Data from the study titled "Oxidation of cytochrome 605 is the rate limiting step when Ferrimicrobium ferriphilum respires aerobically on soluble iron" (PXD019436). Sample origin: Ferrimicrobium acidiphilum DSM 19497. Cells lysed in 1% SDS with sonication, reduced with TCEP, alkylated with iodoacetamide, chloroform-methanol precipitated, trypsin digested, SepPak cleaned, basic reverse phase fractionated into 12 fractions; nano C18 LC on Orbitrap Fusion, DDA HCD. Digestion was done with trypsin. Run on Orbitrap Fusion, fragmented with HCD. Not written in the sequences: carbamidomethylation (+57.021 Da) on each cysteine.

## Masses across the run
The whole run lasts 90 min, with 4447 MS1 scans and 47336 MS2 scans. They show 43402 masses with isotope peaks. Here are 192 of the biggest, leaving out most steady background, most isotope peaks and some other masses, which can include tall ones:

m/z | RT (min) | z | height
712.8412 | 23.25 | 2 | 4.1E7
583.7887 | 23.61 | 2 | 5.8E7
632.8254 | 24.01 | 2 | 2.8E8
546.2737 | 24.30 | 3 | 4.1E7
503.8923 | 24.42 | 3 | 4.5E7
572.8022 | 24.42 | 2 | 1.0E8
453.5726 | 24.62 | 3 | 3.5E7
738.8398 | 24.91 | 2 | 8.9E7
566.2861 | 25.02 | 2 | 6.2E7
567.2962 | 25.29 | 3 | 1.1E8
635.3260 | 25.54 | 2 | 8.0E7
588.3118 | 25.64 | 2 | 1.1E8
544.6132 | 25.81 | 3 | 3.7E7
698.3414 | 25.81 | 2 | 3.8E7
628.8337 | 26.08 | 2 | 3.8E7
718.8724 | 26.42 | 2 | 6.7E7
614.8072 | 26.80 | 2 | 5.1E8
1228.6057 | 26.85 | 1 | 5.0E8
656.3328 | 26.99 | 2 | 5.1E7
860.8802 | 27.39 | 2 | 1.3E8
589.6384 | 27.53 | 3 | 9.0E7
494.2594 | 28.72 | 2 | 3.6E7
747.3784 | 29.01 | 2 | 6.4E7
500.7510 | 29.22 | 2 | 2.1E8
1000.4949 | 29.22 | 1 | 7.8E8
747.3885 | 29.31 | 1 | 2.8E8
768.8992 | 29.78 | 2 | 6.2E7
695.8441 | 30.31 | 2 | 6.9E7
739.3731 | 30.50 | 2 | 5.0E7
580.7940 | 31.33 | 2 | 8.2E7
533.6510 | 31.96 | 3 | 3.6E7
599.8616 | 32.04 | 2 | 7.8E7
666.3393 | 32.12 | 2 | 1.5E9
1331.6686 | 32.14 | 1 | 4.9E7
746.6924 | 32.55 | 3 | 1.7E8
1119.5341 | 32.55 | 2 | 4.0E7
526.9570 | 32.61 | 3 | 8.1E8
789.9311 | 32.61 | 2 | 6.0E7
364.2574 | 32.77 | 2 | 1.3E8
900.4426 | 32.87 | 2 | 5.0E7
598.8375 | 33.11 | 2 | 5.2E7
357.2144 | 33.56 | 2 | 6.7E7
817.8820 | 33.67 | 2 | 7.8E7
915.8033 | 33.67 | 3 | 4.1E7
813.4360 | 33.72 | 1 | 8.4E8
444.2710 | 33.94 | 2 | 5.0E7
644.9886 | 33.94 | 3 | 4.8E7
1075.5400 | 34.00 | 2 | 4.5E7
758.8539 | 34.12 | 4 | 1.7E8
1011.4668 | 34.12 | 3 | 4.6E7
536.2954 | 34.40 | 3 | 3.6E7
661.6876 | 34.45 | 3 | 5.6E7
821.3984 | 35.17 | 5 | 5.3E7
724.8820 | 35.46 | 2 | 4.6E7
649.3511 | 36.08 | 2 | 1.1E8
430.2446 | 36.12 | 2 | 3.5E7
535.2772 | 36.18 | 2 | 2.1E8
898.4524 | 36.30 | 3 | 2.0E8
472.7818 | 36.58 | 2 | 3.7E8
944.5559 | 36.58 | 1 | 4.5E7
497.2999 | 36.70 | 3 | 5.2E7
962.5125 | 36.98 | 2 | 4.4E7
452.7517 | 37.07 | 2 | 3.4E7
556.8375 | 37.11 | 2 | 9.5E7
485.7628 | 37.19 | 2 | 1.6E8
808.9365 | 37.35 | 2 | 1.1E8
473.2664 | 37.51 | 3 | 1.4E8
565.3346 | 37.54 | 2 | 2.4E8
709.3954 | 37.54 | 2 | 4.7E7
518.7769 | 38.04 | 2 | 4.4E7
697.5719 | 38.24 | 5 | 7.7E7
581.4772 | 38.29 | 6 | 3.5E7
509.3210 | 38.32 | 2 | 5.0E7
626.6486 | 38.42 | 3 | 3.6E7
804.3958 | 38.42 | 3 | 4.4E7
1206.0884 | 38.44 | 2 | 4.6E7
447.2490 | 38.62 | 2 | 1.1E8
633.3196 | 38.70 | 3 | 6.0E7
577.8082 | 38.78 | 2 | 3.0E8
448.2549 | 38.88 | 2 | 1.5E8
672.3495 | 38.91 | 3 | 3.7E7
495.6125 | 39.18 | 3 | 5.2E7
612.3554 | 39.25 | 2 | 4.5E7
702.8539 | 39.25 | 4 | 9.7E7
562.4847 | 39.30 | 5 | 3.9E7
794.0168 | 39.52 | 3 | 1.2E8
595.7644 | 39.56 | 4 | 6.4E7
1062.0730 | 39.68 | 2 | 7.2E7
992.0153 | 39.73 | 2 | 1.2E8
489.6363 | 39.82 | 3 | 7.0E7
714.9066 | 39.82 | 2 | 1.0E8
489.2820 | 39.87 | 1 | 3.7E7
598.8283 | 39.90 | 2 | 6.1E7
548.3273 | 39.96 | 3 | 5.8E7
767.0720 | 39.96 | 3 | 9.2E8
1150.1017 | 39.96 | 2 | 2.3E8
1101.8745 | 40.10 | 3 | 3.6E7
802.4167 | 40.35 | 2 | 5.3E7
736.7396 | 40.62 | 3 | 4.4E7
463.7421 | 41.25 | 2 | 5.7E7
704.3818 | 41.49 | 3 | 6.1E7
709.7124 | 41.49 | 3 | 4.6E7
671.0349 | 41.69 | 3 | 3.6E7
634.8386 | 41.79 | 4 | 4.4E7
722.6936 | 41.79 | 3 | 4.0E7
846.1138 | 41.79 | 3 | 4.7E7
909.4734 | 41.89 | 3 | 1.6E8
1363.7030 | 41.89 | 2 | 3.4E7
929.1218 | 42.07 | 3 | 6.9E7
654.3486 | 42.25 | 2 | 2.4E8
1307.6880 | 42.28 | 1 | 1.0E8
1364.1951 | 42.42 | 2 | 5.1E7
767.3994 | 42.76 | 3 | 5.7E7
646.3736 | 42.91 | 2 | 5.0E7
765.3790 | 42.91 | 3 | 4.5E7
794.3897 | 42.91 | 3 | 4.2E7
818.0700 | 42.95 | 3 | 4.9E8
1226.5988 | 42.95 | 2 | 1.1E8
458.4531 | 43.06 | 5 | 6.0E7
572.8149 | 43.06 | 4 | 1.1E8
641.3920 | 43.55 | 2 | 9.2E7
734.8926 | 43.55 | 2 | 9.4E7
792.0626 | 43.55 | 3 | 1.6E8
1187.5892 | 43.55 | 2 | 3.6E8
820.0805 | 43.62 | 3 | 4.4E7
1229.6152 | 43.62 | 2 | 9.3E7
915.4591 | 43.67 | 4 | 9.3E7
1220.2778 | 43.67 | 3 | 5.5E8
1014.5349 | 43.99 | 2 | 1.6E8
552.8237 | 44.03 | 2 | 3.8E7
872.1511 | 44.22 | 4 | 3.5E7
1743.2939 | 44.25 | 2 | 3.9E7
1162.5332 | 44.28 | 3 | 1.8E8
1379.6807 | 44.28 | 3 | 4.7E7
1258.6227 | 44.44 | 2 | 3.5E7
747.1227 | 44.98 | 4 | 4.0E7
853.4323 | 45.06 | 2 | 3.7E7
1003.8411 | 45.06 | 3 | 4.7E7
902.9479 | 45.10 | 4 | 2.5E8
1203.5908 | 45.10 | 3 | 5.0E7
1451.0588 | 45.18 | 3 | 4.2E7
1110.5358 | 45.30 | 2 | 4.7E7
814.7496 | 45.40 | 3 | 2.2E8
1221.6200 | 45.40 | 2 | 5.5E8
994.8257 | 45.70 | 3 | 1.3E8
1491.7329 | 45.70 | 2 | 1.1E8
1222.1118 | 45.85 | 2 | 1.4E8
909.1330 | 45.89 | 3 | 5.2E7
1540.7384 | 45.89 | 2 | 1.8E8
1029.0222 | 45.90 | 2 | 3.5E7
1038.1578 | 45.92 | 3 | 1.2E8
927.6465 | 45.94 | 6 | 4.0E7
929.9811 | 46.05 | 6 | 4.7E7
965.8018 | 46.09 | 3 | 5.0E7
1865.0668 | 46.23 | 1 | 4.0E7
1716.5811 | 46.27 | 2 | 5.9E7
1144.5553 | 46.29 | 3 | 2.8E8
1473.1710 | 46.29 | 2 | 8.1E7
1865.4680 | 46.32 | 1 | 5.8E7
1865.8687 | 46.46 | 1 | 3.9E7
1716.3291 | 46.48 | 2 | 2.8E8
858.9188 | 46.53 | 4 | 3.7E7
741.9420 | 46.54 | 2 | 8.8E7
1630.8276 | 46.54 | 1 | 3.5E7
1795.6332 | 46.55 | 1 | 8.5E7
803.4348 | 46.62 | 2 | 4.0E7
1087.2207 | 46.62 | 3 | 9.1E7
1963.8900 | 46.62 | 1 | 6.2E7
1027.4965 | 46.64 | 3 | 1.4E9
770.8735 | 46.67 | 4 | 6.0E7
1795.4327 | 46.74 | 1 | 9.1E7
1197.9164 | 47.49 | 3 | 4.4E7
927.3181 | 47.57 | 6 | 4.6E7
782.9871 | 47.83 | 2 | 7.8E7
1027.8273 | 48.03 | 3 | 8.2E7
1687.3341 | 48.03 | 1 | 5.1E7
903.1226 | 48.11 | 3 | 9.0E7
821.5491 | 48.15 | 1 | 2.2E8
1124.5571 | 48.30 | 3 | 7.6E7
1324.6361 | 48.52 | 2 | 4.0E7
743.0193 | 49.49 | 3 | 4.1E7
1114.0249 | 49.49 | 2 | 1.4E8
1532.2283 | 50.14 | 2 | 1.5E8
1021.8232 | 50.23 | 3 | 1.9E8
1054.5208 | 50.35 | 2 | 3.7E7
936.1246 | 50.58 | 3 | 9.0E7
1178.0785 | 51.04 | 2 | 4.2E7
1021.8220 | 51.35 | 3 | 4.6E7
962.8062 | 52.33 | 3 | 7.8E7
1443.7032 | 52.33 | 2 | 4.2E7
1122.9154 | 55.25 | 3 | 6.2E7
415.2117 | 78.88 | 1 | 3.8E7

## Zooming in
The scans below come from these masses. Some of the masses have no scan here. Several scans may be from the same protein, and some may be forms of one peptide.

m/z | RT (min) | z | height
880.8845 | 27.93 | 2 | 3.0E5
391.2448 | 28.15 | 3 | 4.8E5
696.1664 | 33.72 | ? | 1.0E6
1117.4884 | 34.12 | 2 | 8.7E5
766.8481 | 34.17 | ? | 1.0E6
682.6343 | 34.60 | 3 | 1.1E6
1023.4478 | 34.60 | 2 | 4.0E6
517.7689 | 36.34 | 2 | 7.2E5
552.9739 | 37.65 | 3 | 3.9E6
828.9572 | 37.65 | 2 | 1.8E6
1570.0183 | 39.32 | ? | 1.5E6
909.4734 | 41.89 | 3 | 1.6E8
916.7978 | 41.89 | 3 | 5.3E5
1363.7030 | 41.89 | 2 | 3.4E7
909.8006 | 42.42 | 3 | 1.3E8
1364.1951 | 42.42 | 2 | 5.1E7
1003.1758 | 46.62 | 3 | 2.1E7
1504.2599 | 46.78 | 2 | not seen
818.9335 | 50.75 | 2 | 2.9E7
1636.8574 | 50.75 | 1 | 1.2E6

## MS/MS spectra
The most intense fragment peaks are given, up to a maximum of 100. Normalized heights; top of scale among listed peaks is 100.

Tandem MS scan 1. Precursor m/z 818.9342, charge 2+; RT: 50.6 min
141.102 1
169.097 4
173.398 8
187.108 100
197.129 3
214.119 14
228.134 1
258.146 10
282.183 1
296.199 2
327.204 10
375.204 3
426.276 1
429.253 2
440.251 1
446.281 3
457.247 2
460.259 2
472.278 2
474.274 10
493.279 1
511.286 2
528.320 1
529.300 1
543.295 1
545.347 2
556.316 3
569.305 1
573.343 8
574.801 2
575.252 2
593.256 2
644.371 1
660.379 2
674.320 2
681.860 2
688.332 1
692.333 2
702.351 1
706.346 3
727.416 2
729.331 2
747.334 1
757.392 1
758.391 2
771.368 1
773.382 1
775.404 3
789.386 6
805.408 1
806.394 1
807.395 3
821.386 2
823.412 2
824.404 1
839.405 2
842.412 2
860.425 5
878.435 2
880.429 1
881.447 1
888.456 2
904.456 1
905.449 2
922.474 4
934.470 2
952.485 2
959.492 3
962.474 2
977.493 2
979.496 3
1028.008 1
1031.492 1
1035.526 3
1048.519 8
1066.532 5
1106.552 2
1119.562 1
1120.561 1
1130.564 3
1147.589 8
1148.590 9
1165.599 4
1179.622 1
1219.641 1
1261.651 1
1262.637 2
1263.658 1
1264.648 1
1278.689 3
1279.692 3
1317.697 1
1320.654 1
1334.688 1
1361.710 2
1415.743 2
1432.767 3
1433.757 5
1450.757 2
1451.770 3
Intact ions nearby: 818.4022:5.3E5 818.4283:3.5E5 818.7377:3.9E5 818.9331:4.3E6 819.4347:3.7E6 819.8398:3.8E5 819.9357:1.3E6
Top hit: VNIFVSDFGSVLTAPA
P(correct): 99%
Not ruled out: none in contention
Source protein: Leucine-specific-binding protein (livK, A0A0D8FQH3)
Matched peaks: 187.11 (y2+); 214.12 (b2+); 258.15 (y3+); 327.20 (b3+); 474.27 (b4+); 1148.59 (b11-NH3+); 1147.59 (b11-H2O+); 573.34 (b5+); 1048.52 (b10-H2O+); 1433.76 (b14-NH3+); 1066.53 (b10+); 922.47 (b8+); 1165.60 (b11+); 169.10 (y2-H2O+); 775.40 (b7+); 979.50 (b9+); 375.20 (int NIF); 1451.77 (b14+ isotope); 1432.77 (b14-H2O+); 959.49 (y10-H2O+); 1279.69 (b12+ isotope); 446.28 (a4+); 556.32 (b5-NH3+); 1278.69 (b12+); 457.25 (b4-NH3+); 1450.76 (b14+); 905.45 (b8-NH3+); 758.39 (b7-NH3+); 1361.71 (b13-H2O+); 545.35 (a5+); 472.28 (y5+); 977.49 (y10+); 660.38 (b6+); 962.47 (b9-NH3+); 228.13 (int NI); 1261.65 (b12-NH3+); 757.39 (b7-H2O+); 904.46 (b8-H2O+)

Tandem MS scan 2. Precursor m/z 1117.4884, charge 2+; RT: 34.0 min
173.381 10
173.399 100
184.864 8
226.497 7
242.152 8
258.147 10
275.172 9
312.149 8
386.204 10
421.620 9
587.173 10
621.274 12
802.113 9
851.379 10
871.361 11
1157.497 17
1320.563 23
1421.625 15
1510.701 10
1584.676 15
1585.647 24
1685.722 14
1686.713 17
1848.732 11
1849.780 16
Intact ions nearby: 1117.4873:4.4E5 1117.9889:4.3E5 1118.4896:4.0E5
Top hit: SGLQYTYTYATNYSHNYTS
P(correct): 99%
Not ruled out: none in contention
Source protein: Leucine-specific-binding protein (livK, A0A0D8FQH3)
Matched peaks: 1320.56 (y11+); 1157.50 (y10+); 1686.71 (y14+ isotope); 1421.63 (y12+); 1584.68 (y13+); 1685.72 (y14+); 621.27 (y5+); 871.36 (y7+); 258.15 (b3+); 386.20 (b4+)

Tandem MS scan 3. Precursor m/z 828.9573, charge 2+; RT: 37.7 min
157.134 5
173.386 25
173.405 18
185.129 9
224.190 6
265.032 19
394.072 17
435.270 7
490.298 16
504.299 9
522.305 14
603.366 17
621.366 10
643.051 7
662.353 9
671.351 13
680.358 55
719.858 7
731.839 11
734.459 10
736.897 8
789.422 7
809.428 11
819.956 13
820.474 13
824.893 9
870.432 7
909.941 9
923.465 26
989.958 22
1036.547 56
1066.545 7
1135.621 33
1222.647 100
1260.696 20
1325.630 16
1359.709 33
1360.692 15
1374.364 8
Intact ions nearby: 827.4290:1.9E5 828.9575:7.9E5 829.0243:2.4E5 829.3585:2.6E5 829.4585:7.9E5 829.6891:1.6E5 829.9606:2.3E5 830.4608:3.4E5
Top hit: ALIHSVINFGDTITR
P(correct): 99%
Not ruled out: none in contention
Source protein: Magnesium and cobalt efflux protein CorC (corC, A0A0D8FS65)
Matched peaks: 1222.65 (y11+); 1036.55 (y9+); 680.36 (y12++); 1135.62 (y10+); 1359.71 (y12+); 923.47 (y8+); 603.37 (b6-H2O+); 490.30 (y4+); 522.31 (b5+); 819.96 (parent-H2O++); 671.35 (y12-H2O++); 809.43 (y7+); 734.46 (b7+); 621.37 (b6+); 504.30 (b5-H2O+); 662.35 (y6+); 185.13 (b2+); 736.90 (y13++); 435.27 (b4+); 157.13 (a2+)

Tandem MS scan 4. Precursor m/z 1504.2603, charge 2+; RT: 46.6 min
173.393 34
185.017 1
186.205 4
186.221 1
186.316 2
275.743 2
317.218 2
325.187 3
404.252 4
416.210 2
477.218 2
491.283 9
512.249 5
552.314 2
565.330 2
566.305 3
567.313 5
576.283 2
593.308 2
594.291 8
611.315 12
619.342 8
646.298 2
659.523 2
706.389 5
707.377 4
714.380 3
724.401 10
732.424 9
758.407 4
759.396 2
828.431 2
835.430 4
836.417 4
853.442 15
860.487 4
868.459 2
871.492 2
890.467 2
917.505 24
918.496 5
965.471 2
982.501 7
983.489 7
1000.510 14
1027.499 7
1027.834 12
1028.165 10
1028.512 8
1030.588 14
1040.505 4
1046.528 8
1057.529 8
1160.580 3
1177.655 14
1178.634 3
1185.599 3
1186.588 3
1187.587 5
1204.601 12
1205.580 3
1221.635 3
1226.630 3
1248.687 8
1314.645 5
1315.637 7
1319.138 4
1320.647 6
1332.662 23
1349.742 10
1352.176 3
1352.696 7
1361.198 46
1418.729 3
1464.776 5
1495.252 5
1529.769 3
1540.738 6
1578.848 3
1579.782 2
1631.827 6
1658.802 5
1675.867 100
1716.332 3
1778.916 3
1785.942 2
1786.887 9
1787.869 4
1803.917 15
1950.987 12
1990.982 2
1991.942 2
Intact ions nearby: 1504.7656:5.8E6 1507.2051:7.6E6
Top hit: ATNPGAVLEFGFQPNDTAFLGQLQSSGIK
P(correct): 99%
Not ruled out: none in contention
Source protein: Leucine-specific-binding protein (livK, A0A0D8FQH3)
Matched peaks: 1675.87 (y16+); 1361.20 (y26++); 917.51 (y9+); 1332.66 (b13+); 1803.92 (y17+); 853.44 (b9+); 1000.51 (b10+); 1177.66 (y11+); 1030.59 (y10+); 1204.60 (b12+); 1950.99 (y18+); 611.32 (b7+); 724.40 (b8+); 1349.74 (y13+); 491.28 (y5+); 1786.89 (y17-NH3+); 732.42 (y7+); 619.34 (y6+); 594.29 (b7-NH3+); 1057.53 (b11+); 1248.69 (y12+); 1315.64 (b13-NH3+); 983.49 (b10-NH3+); 1352.70 (y26-NH3++); 982.50 (b10-H2O+); 1658.80 (b16+); 512.25 (b6+); 1495.25 (parent-H2O++); 1314.65 (b13-H2O+); 706.39 (b8-H2O+); 1464.78 (y14+); 567.31 (int PGAVLE); 1187.59 (b12-NH3+); 707.38 (b8-NH3+); 860.49 (y8+); 835.43 (b9-H2O+); 404.25 (y4+); 836.42 (b9-NH3+); 1040.51 (b11-NH3+); 1186.59 (b12-H2O+); 1352.18 (y26-H2O++); 325.19 (int PGAV); 1990.98 (y19-NH3+); 317.22 (y3+); 593.31 (b7-H2O+)

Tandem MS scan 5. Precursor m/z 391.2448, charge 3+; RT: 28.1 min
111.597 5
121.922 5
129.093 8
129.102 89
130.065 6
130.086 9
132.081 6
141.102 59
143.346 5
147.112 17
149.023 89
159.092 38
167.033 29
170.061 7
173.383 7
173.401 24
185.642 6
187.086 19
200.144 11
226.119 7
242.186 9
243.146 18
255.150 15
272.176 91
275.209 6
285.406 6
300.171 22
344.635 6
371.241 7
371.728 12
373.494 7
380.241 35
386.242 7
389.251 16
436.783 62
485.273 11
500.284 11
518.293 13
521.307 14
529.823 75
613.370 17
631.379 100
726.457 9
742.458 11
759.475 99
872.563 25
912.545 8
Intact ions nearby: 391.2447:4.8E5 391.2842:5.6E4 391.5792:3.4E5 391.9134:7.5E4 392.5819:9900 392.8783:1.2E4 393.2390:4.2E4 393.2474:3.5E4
Top hit: LWIKLENKK
P(correct): 99%
Not ruled out: none in contention
Source protein: Leucine-specific-binding protein (livK, A0A0D8FQH3)
Matched peaks: 631.38 (y5+); 759.48 (y6+); 272.18 (a2+); 129.10 (y1-H2O+); 529.82 (y8++); 436.78 (y7++); 159.09 (Imm-W); 380.24 (y6++); 872.56 (y7+); 300.17 (b2+); 243.15 (int NK); 613.37 (y5-H2O+); 147.11 (y1+); 389.25 (y3+); 521.31 (y8-NH3++); 518.29 (y4+); 371.73 (y6-NH3++); 485.27 (int KLEN); 500.28 (y4-H2O+); 130.09 (y1-NH3+); 242.19 (int IK); 371.24 (y3-H2O+); 275.21 (y2+)

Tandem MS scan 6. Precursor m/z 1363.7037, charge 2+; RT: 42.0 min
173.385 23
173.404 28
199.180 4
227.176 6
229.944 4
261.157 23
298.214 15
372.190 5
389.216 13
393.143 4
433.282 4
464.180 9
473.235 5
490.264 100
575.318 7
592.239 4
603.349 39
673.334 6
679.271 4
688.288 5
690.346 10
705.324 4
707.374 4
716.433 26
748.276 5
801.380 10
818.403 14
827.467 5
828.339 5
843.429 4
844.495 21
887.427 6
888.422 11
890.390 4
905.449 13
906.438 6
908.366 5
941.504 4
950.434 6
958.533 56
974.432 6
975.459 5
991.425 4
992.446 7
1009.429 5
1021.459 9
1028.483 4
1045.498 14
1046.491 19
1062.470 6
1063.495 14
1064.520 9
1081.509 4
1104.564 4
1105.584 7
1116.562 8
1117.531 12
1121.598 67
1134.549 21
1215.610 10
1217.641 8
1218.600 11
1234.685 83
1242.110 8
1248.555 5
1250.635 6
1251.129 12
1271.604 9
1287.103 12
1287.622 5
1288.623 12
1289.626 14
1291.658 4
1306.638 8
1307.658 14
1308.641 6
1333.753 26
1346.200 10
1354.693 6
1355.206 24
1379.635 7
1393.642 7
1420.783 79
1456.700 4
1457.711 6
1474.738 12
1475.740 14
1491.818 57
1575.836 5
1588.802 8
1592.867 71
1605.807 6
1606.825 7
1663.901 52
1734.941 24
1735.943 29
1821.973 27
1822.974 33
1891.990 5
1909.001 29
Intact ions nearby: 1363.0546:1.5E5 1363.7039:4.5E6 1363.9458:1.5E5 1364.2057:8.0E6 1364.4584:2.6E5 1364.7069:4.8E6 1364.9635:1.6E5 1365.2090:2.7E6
Top hit: LIAYNDQSSAATASVLYNQLITQNK
P(correct): 99%
Not ruled out: none in contention
Source protein: Leucine-specific-binding protein (livK, A0A0D8FQH3)
Matched peaks: 490.26 (y4+); 1234.69 (y10+); 1420.78 (y12+); 1592.87 (y14+); 1121.60 (y9+); 1491.82 (y13+); 958.53 (y8+); 1663.90 (y15+); 603.35 (y5+); 1822.97 (y17+ isotope); 1735.94 (y16+ isotope); 1909.00 (y18+); 1821.97 (y17+); 716.43 (y6+); 1333.75 (y11+); 1734.94 (y16+); 1355.21 (parent-NH3++); 261.16 (y2+); 844.50 (y7+); 1134.55 (b11+); 1046.49 (b10-NH3+); 298.21 (b3+); 1063.50 (b10+); 1289.63 (b13-H2O+ isotope); 1045.50 (b10-H2O+); 818.40 (b7+); 1475.74 (b15-H2O+ isotope); 389.22 (y3+); 905.45 (b8+); 1288.62 (b13-H2O+); 1474.74 (b15-H2O+); 1251.13 (y23++ isotope); 1117.53 (b11-NH3+); 888.42 (b8-NH3+); 690.35 (b6+); 801.38 (b7-NH3+); 464.18 (int AYND); 1242.11 (y23-NH3++); 1306.64 (b13+); 1588.80 (b16-NH3+); 1217.64 (y10-NH3+); 575.32 (b5+); 227.18 (b2+); 887.43 (b8-H2O+); 1605.81 (b16+); 1250.64 (y23++); 1354.69 (parent-H2O++); 1575.84 (y14-NH3+); 1891.99 (y18-NH3+); 372.19 (y3-NH3+); 473.24 (y4-NH3+); 827.47 (y7-NH3+); 1104.56 (y9-NH3+); 941.50 (y8-NH3+); 393.14 (int YND); 199.18 (a2+)

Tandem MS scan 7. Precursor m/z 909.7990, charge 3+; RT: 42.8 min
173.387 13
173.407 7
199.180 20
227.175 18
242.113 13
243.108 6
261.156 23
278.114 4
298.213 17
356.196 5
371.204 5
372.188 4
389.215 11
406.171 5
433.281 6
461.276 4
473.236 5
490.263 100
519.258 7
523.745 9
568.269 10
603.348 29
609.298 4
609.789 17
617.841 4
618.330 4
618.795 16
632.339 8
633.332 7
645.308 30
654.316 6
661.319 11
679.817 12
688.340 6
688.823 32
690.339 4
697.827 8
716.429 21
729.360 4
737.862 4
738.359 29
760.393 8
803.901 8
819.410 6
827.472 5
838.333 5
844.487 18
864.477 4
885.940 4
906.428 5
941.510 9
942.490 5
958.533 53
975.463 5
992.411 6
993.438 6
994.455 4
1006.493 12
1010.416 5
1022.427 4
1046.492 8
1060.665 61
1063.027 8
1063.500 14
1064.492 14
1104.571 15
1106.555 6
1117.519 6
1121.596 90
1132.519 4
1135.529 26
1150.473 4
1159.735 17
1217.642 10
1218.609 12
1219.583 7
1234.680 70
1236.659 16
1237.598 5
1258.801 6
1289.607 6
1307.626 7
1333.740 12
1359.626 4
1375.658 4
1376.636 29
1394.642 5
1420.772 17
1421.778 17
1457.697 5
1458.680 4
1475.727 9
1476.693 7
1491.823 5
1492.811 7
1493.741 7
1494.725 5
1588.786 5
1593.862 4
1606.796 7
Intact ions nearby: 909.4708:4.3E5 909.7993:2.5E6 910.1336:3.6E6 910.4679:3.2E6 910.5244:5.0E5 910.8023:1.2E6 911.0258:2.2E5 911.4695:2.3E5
Compared with scan 6, the neutral mass is about 0.98 Da heavier. The peaks in common include scan 6's y6+, y7+, y8+, y9+, y10+, y11+, y12+ and y13+. Shifted by that mass: that scan's b8+ to 906.43, b10+ to 1064.49, b11+ to 1135.53, b13+ to 1307.63, b16+ to 1606.80.
Top hit: LIAYNDQ(deam)SSAATASVLYNQLITQNK
P(correct): 85%
Not ruled out: LIAYN(deam)DQSSAATASVLYNQLITQNK [10%]
Same sequence; the site is what is uncertain.
Source protein: Leucine-specific-binding protein (livK, A0A0D8FQH3)
Matched peaks (first sequence): 490.26 (y4+); 1121.60 (y9+); 1234.68 (y10+); 958.53 (y8+); 1376.64 (b14-H2O+); 603.35 (y5+); 1135.53 (b11+); 261.16 (y2+); 716.43 (y6+); 199.18 (a2+); 227.18 (b2+); 844.49 (y7+); 1421.78 (y12+ isotope); 298.21 (b3+); 1420.77 (y12+); 1104.57 (y9-NH3+); 1064.49 (b10+); 1333.74 (y11+); 389.22 (y3+); 1217.64 (y10-NH3+); 941.51 (y8-NH3+); 1046.49 (b10-H2O+); 1476.69 (b15-NH3+); 1606.80 (b16+); 1307.63 (b13+); 519.26 (int LYNQ); 1117.52 (b11-H2O+); 433.28 (a4+); 243.11 (int NQ); 1289.61 (b13-H2O+); 1394.64 (b14+); 1588.79 (b16-H2O+); 473.24 (y4-NH3+); 406.17 (int YNQ); 356.20 (int NQL); 906.43 (b8+); 827.47 (y7-NH3+); 1491.82 (y13+); 371.20 (y3-H2O+); 372.19 (y3-NH3+); 690.34 (b6+); 278.11 (int YN); 617.84 (y10++); 461.28 (b4+)

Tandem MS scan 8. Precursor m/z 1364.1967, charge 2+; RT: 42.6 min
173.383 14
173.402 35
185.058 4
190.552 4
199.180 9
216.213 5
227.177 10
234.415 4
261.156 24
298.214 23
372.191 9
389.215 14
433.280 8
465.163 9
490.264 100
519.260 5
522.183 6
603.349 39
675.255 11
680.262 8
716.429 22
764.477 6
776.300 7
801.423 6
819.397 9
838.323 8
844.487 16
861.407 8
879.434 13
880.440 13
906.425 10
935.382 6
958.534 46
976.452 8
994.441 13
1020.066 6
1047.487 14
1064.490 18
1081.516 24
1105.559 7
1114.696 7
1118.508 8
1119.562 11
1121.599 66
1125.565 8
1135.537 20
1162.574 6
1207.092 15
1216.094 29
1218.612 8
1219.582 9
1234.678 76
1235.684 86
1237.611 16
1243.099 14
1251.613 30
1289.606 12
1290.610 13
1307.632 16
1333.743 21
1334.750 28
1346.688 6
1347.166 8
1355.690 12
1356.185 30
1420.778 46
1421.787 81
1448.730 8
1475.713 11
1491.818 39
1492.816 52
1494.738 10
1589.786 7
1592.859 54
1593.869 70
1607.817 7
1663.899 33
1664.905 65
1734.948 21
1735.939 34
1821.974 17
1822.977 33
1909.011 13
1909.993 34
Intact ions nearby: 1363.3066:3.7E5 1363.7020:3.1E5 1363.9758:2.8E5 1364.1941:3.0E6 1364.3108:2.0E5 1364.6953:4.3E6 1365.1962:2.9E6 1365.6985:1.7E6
The same neutral mass as scan 7, at another charge and at about the same time. A modification may sit on another residue here, which would move the fragments between the two sites. Shared peaks include that scan's y6+, y7+, y8+, y9+, y10+, y11+, y12+ and y13+.
Top hit: LIAYN(deam)DQSSAATASVLYNQLITQNK
P(correct): 50%
Not ruled out: LIAYNDQ(deam)SSAATASVLYNQLITQNK [45%]
Same sequence; the site is what is uncertain.
Source protein: Leucine-specific-binding protein (livK, A0A0D8FQH3)
Matched peaks (first sequence): 490.26 (y4+); 1235.68 (y10+ isotope); 1234.68 (y10+); 1593.87 (y14+ isotope); 1121.60 (y9+); 1664.91 (y15+ isotope); 1592.86 (y14+); 1492.82 (y13+ isotope); 1420.78 (y12+); 958.53 (y8+); 1491.82 (y13+); 603.35 (y5+); 1735.94 (y16+ isotope); 1663.90 (y15+); 1822.98 (y17+ isotope); 1356.19 (parent-NH3++ isotope); 1334.75 (y11+ isotope); 261.16 (y2+); 298.21 (b3+); 716.43 (y6+); 1734.95 (y16+); 1333.74 (y11+); 1135.54 (b11+); 1064.49 (b10+); 1821.97 (y17+); 844.49 (y7+); 1307.63 (b13+); 1207.09 (y22-NH3++); 389.22 (y3+); 1290.61 (b13-NH3+); 1909.01 (y18+); 1289.61 (b13-H2O+); 1355.69 (parent-NH3++); 1475.71 (b15-H2O+); 906.43 (b8+); 227.18 (b2+); 372.19 (y3-NH3+); 199.18 (a2+); 819.40 (b7+); 465.16 (int AYN(deam)D); 1118.51 (b11-NH3+); 1125.57 (y21-NH3++); 1589.79 (b16-NH3+); 522.18 (int YN(deam)DQ); 519.26 (int LYNQ)

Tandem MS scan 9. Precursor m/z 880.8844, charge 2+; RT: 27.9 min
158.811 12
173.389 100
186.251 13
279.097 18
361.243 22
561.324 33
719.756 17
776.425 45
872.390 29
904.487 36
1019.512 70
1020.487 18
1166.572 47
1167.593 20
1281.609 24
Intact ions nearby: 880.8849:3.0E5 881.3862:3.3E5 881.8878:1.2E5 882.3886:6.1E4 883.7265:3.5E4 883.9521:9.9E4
Top hit: YDSNDFDQSQAETLK
P(correct): 99%
Not ruled out: none in contention
Source protein: Leucine-specific-binding protein (livK, A0A0D8FQH3)
Matched peaks: 1019.51 (y9+); 1166.57 (y10+); 776.43 (y7+); 904.49 (y8+); 561.32 (y5+); 872.39 (parent-NH3++); 1281.61 (y11+); 361.24 (y3+); 279.10 (b2+)

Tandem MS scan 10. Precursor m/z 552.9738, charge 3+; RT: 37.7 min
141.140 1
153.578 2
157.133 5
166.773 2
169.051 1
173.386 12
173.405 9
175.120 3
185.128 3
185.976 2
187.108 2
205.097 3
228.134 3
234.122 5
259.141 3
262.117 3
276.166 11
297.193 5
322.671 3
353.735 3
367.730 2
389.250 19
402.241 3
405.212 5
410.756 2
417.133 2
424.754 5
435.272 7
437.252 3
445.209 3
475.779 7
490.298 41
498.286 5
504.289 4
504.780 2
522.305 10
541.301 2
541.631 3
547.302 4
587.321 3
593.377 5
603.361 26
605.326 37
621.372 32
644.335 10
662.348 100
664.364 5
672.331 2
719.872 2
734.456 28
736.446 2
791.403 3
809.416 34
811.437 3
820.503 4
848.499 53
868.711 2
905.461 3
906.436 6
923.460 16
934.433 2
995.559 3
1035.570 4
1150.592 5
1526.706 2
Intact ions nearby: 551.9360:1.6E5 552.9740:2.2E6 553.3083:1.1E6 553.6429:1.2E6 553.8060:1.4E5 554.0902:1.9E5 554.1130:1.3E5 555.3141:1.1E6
The same neutral mass as scan 3, at another charge and at about the same time. Recurring here: that scan's b4+, b5+, b6+, b7+, y4+, y6+, y7+ and y8+.
Top hit: ALIHSVINFGDTITR
P(correct): 99%
Not ruled out: none in contention
Source protein: Magnesium and cobalt efflux protein CorC (corC, A0A0D8FS65)
Matched peaks: 662.35 (y6+); 848.50 (b8+); 490.30 (y4+); 605.33 (y5+); 809.42 (y7+); 621.37 (b6+); 734.46 (b7+); 603.36 (b6-H2O+); 389.25 (y3+); 923.46 (y8+); 276.17 (y2+); 522.31 (b5+); 644.34 (y6-H2O+); 435.27 (b4+); 906.44 (y8-NH3+); 405.21 (y7++); 234.12 (int NF-CO); 498.29 (b9++); 593.38 (a6+); 157.13 (a2+); 1150.59 (b11-NH3+); 424.75 (b8++); 504.29 (b5-H2O+); 547.30 (parent-NH3+++); 820.50 (a8+); 1035.57 (b10-NH3+); 175.12 (y1+); 995.56 (b9+); 185.13 (b2+); 262.12 (int NF); 587.32 (y5-H2O+); 437.25 (int IHSV); 322.67 (y6-H2O++); 228.13 (int IN); 791.40 (y7-H2O+); 205.10 (int FG); 259.14 (y2-NH3+); 187.11 (int SV); 367.73 (b7++)

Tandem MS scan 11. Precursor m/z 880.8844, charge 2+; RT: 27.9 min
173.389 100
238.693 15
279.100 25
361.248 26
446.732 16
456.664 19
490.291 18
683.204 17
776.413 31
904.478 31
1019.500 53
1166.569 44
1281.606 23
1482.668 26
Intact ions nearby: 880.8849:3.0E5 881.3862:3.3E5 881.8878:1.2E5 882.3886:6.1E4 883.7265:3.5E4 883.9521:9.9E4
Same precursor as scan 9 and at about the same time. Recurring here: that scan's b2+, y3+, y7+, y8+, y9+, y10+ and y11+.
Top hit: YDSNDFDQSQAETLK
P(correct): 99%
Not ruled out: none in contention
Source protein: Leucine-specific-binding protein (livK, A0A0D8FQH3)
Matched peaks: 1019.50 (y9+); 1166.57 (y10+); 776.41 (y7+); 904.48 (y8+); 1482.67 (y13+); 361.25 (y3+); 279.10 (b2+); 1281.61 (y11+); 490.29 (y4+)

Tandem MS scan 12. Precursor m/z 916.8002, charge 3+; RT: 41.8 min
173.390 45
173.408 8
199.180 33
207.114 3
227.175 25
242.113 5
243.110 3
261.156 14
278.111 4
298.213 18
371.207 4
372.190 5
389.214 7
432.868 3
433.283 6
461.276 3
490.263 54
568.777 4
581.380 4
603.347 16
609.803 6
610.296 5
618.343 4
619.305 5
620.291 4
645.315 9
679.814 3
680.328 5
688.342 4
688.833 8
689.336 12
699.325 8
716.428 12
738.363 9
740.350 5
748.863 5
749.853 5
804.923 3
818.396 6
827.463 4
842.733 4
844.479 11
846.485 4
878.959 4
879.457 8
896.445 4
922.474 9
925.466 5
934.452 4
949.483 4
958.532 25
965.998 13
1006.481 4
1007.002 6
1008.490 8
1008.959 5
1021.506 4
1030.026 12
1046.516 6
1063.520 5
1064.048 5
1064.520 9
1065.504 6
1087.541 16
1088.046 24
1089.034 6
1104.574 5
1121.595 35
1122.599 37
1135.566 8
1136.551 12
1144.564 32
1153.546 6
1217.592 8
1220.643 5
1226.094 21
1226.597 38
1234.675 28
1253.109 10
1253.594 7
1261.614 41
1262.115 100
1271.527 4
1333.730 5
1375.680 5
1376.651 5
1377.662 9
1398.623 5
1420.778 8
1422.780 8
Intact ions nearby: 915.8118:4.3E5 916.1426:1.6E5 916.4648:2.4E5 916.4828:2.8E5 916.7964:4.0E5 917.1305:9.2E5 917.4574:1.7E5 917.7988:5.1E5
Top hit: no peptide assigned

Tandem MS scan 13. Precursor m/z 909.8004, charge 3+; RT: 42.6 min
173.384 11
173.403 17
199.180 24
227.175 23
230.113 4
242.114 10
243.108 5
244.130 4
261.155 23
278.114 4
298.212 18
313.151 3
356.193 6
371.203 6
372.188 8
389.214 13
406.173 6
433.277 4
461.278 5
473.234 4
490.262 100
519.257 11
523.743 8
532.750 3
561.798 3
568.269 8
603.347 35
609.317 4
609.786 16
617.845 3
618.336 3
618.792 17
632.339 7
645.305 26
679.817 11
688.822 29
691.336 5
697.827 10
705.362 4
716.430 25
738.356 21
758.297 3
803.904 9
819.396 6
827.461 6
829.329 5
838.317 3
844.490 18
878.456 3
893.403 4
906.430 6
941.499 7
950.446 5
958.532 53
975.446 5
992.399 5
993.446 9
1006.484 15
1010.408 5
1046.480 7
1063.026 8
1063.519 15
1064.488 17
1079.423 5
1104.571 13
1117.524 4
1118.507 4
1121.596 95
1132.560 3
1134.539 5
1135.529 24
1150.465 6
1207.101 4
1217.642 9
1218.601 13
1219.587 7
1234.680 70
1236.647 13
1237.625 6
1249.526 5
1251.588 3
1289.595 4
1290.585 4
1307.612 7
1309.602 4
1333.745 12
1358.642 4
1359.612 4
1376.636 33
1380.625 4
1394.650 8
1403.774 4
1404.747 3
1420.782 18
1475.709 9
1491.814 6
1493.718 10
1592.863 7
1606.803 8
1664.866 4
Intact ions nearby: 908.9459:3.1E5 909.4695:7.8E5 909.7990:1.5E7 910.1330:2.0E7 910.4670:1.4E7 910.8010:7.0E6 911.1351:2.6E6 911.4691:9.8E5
The same precursor as scan 7 and at about the same time. A modification may sit on another residue here, which would move the fragments between the two sites. Recurring here: scan 7's y7+, y8+, y9+, y10+, y10++, y11+, y12+ and y13+.
Top hit: LIAYN(deam)DQSSAATASVLYNQLITQNK
P(correct): 85%
Not ruled out: LIAYNDQ(deam)SSAATASVLYNQLITQNK [10%]
Same sequence; the site is what is uncertain.
Source protein: Leucine-specific-binding protein (livK, A0A0D8FQH3)
Matched peaks (first sequence): 490.26 (y4+); 1121.60 (y9+); 1234.68 (y10+); 958.53 (y8+); 603.35 (y5+); 1376.64 (b14-H2O+); 716.43 (y6+); 199.18 (a2+); 1135.53 (b11+); 261.16 (y2+); 227.18 (b2+); 844.49 (y7+); 298.21 (b3+); 1420.78 (y12+); 1064.49 (b10+); 1104.57 (y9-NH3+); 389.21 (y3+); 1333.75 (y11+); 519.26 (int LYNQ); 1493.72 (b15+); 1475.71 (b15-H2O+); 1217.64 (y10-NH3+); 993.45 (b9+); 372.19 (y3-NH3+); 1394.65 (b14+); 1606.80 (b16+); 941.50 (y8-NH3+); 1307.61 (b13+); 1046.48 (b10-H2O+); 1592.86 (y14+); 371.20 (y3-H2O+); 406.17 (int YNQ); 906.43 (b8+); 819.40 (b7+); 827.46 (y7-NH3+); 356.19 (int NQL); 1491.81 (y13+); 975.45 (b9-H2O+); 691.34 (b6+); 461.28 (b4+); 243.11 (int NQ); 230.11 (int TQ); 1118.51 (b11-NH3+); 1290.59 (b13-NH3+); 473.23 (y4-NH3+); 1117.52 (b11-H2O+); 1289.60 (b13-H2O+); 244.13 (y2-NH3+); 278.11 (int YN); 617.85 (y10++)

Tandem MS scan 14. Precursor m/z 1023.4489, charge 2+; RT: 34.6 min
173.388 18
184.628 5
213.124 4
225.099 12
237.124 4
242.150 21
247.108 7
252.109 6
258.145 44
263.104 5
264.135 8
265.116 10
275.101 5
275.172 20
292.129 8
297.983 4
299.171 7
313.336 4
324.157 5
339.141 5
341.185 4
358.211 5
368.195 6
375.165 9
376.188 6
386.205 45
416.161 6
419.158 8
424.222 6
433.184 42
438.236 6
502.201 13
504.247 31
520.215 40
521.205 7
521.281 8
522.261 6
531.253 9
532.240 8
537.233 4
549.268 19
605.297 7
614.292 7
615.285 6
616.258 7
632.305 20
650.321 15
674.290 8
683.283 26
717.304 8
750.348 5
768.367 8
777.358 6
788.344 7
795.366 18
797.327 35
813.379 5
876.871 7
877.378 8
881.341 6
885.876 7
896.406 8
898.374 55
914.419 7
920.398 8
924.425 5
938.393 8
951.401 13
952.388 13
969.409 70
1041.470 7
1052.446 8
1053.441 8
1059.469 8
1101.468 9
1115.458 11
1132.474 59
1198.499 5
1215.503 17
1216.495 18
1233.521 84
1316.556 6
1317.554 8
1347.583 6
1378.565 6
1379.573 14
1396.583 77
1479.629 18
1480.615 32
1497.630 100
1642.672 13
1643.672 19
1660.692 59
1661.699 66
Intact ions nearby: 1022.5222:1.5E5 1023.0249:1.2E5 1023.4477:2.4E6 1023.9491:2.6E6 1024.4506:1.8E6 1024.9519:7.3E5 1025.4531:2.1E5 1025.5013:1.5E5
Compared with scan 2, the neutral mass is about 188.08 Da lighter. The peaks in common include that scan's b3+ and b4+. Shifted by that mass: that scan's y5+ to 433.18 (y3+ here), y7+ to 683.28 (y5+ here), y10+ to 969.41 (y8+ here), y11+ to 1132.47 (y9+ here), y12+ to 1233.52 (y10+ here).
Top hit: SGLQYTYTYATNYSHNY
P(correct): 99%
Not ruled out: none in contention
Source protein: Leucine-specific-binding protein (livK, A0A0D8FQH3)
Matched peaks: 1497.63 (y12+); 1233.52 (y10+); 1396.58 (y11+); 969.41 (y8+); 1661.70 (y13+ isotope); 1132.47 (y9+); 1660.69 (y13+); 898.37 (y7+); 386.21 (b4+); 258.15 (b3+); 433.18 (y3+); 520.22 (y4+); 797.33 (y6+); 1480.62 (y12-NH3+); 683.28 (y5+); 242.15 (int LQ); 632.31 (b6-H2O+); 549.27 (b5+); 1643.67 (y13-NH3+); 1479.63 (y12-H2O+); 1216.50 (y10-NH3+); 795.37 (b7-H2O+); 1215.50 (y10-H2O+); 650.32 (b6+); 951.40 (y8-H2O+); 952.39 (y8-NH3+); 1642.67 (y13-H2O+); 502.20 (y4-H2O+); 225.10 (int SH); 531.25 (b5-H2O+); 292.13 (int QY); 264.14 (int QY-CO); 532.24 (b5-NH3+); 299.17 (int GLQ); 914.42 (b8+); 885.88 (y14-H2O++); 252.11 (int HN); 368.20 (b4-H2O+); 881.34 (y7-NH3+); 416.16 (y3-NH3+); 1378.57 (y11-H2O+); 339.14 (int SHN); 358.21 (a4+); 813.38 (b7+)

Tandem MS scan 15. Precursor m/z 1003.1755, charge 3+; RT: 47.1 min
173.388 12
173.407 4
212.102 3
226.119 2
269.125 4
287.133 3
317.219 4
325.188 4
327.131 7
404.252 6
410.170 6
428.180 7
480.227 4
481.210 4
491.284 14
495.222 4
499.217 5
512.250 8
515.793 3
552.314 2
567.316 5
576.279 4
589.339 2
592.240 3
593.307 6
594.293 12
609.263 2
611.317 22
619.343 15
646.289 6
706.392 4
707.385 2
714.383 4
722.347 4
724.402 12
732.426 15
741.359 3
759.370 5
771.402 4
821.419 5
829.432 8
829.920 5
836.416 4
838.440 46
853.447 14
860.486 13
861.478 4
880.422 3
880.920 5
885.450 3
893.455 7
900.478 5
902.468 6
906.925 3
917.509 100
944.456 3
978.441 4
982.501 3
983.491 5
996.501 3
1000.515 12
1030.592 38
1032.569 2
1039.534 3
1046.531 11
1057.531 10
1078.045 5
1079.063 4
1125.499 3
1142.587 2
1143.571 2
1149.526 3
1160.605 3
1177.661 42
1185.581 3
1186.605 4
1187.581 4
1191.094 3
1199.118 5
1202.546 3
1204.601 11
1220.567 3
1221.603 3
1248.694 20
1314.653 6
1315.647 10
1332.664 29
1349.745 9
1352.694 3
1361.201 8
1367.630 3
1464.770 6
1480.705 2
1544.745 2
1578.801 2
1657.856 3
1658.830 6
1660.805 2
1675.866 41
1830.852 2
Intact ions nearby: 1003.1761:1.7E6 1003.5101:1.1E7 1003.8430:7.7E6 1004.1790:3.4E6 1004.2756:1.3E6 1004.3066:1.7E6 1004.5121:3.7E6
The same neutral mass as scan 4, in a different charge state. Recurring here: that scan's y9+, y10+, y11+, y12+, y13+, y14+, y16+ and y26++.
Top hit: ATNPGAVLEFGFQPNDTAFLGQLQSSGIK
P(correct): 99%
Not ruled out: none in contention
Source protein: Leucine-specific-binding protein (livK, A0A0D8FQH3)
Matched peaks: 917.51 (y9+); 838.44 (y16++); 1177.66 (y11+); 1675.87 (y16+); 1030.59 (y10+); 1332.66 (b13+); 611.32 (b7+); 1248.69 (y12+); 619.34 (y6+); 732.43 (y7+); 853.45 (b9+); 491.28 (y5+); 860.49 (y8+); 594.29 (b7-NH3+); 724.40 (b8+); 1000.52 (b10+); 1204.60 (b12+); 1315.65 (b13-NH3+); 1057.53 (b11+); 1349.75 (y13+); 829.43 (y16-H2O++); 512.25 (b6+); 1361.20 (y26++); 327.13 (int PND); 428.18 (int PNDT); 893.46 (y17-H2O++); 646.29 (int PNDTAF); 1464.77 (y14+); 1658.83 (y16-NH3+); 404.25 (y4+); 1314.65 (b13-H2O+); 593.31 (b7-H2O+); 902.47 (y17++); 499.22 (int PNDTA); 567.32 (int PGAVLE); 1078.05 (y20++); 900.48 (y9-NH3+); 829.92 (y16-NH3++); 1199.12 (y22++); 983.49 (b10-NH3+); 269.13 (b3-H2O+); 495.22 (b6-NH3+); 481.21 (int EFGF); 1187.58 (b12-NH3+); 706.39 (b8-H2O+); 836.42 (b9-NH3+); 480.23 (int FGFQ); 317.22 (y3+); 325.19 (int PGAV); 1186.61 (b12-H2O+); 1657.86 (y16-H2O+); 287.13 (b3+); 982.50 (b10-H2O+); 212.10 (int NP); 1352.69 (y26-NH3++); 515.79 (y10++); 1039.53 (b11-H2O+); 226.12 (int QP); 1578.80 (y15+); 1830.85 (b18+); 589.34 (y11++)

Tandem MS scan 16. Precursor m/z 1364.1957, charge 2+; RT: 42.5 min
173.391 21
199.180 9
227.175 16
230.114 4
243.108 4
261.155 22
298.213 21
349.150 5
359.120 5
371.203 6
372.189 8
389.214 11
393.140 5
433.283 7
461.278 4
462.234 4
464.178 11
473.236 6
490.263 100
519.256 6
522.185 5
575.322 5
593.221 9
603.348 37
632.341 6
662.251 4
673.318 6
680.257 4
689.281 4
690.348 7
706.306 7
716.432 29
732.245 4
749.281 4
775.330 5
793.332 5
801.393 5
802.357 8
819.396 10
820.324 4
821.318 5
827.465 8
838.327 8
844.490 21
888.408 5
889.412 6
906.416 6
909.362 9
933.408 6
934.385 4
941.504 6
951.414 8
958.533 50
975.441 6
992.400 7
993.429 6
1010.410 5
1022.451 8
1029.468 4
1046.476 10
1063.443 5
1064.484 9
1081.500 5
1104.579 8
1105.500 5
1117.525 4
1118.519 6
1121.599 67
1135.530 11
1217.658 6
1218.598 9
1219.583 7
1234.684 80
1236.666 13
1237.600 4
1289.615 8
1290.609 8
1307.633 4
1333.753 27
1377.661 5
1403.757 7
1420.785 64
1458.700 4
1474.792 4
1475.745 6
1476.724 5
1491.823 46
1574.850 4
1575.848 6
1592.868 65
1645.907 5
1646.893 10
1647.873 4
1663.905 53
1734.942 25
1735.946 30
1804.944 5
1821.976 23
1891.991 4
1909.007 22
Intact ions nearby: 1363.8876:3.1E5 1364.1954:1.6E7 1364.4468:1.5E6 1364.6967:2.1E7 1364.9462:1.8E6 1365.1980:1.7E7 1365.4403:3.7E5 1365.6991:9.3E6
The same neutral mass as scan 7, in a different charge state and at about the same time. Recurring here: scan 7's y6+, y7+, y8+, y9+, y10+, y11+, y12+ and y13+.
Top hit: LIAYNDQ(deam)SSAATASVLYNQLITQNK
P(correct): 98%
Not ruled out: none in contention
Source protein: Leucine-specific-binding protein (livK, A0A0D8FQH3)
Matched peaks: 490.26 (y4+); 1234.68 (y10+); 1121.60 (y9+); 1592.87 (y14+); 1420.79 (y12+); 1663.91 (y15+); 958.53 (y8+); 1491.82 (y13+); 603.35 (y5+); 1735.95 (y16+ isotope); 716.43 (y6+); 1333.75 (y11+); 1734.94 (y16+); 1821.98 (y17+); 261.16 (y2+); 1909.01 (y18+); 298.21 (b3+); 844.49 (y7+); 227.18 (b2+); 1135.53 (b11+); 389.21 (y3+); 464.18 (int AYND); 1046.48 (b10-H2O+); 1646.89 (y15-NH3+); 819.40 (b7+); 1064.48 (b10+); 199.18 (a2+); 1290.61 (b13-H2O+ isotope); 827.47 (y7-NH3+); 372.19 (y3-NH3+); 802.36 (b7-NH3+); 1104.58 (y9-NH3+); 1289.62 (b13-H2O+); 433.28 (a4+); 690.35 (b6+); 1403.76 (y12-NH3+); 941.50 (y8-NH3+); 906.42 (b8+); 975.44 (b9-H2O+); 1575.85 (y14-NH3+); 371.20 (y3-H2O+); 1217.66 (y10-NH3+); 519.26 (int LYNQ); 1118.52 (b11-H2O+ isotope); 473.24 (y4-NH3+); 673.32 (b6-NH3+); 575.32 (b5+); 888.41 (b8-H2O+); 349.15 (int AYN); 522.19 (int YNDQ(deam)); 359.12 (int NDQ(deam)); 1645.91 (y15-H2O+); 1804.94 (y17-NH3+); 393.14 (int YND); 1891.99 (y18-NH3+); 230.11 (int TQ); 1117.53 (b11-H2O+); 1474.79 (y13-NH3+); 461.28 (b4+); 462.23 (int IAYN); 243.11 (int NQ); 1574.85 (y14-H2O+)

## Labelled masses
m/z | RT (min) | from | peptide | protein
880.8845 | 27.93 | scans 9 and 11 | YDSNDFDQSQAETLK | livK
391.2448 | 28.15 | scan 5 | LWIKLENKK | livK
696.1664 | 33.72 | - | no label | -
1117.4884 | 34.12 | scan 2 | SGLQYTYTYATNYSHNYTS | livK
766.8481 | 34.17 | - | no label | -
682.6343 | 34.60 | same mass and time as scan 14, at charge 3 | SGLQYTYTYATNYSHNY | livK
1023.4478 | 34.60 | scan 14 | SGLQYTYTYATNYSHNY | livK
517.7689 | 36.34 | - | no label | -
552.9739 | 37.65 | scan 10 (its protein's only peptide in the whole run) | ALIHSVINFGDTITR | corC (rests on one peptide)
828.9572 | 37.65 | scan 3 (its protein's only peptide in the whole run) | ALIHSVINFGDTITR | corC (rests on one peptide)
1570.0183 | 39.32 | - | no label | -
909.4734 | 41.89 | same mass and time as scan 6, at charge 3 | LIAYNDQSSAATASVLYNQLITQNK | livK
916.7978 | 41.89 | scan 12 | no label | -
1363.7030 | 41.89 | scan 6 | LIAYNDQSSAATASVLYNQLITQNK | livK
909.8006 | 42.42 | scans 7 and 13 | LIAYN(deam)DQSSAATASVLYNQLITQNK (site uncertain) | livK
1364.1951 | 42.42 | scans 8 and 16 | LIAYNDQ(deam)SSAATASVLYNQLITQNK | livK
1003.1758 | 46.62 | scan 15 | ATNPGAVLEFGFQPNDTAFLGQLQSSGIK | livK
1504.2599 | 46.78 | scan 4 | ATNPGAVLEFGFQPNDTAFLGQLQSSGIK | livK
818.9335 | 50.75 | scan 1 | VNIFVSDFGSVLTAPA | livK
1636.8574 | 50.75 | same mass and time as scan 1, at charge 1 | VNIFVSDFGSVLTAPA | livK

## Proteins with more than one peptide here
- Scans 1, 2, 4, 5, 6, 7, 8, 9, 11, 13, 14, 15 and 16: 7 peptides of Leucine-specific-binding protein (livK, A0A0D8FQH3). These scans cover residues 68-76, 92-132, 192-206, 238-266 and 289-307 of its 421 residues.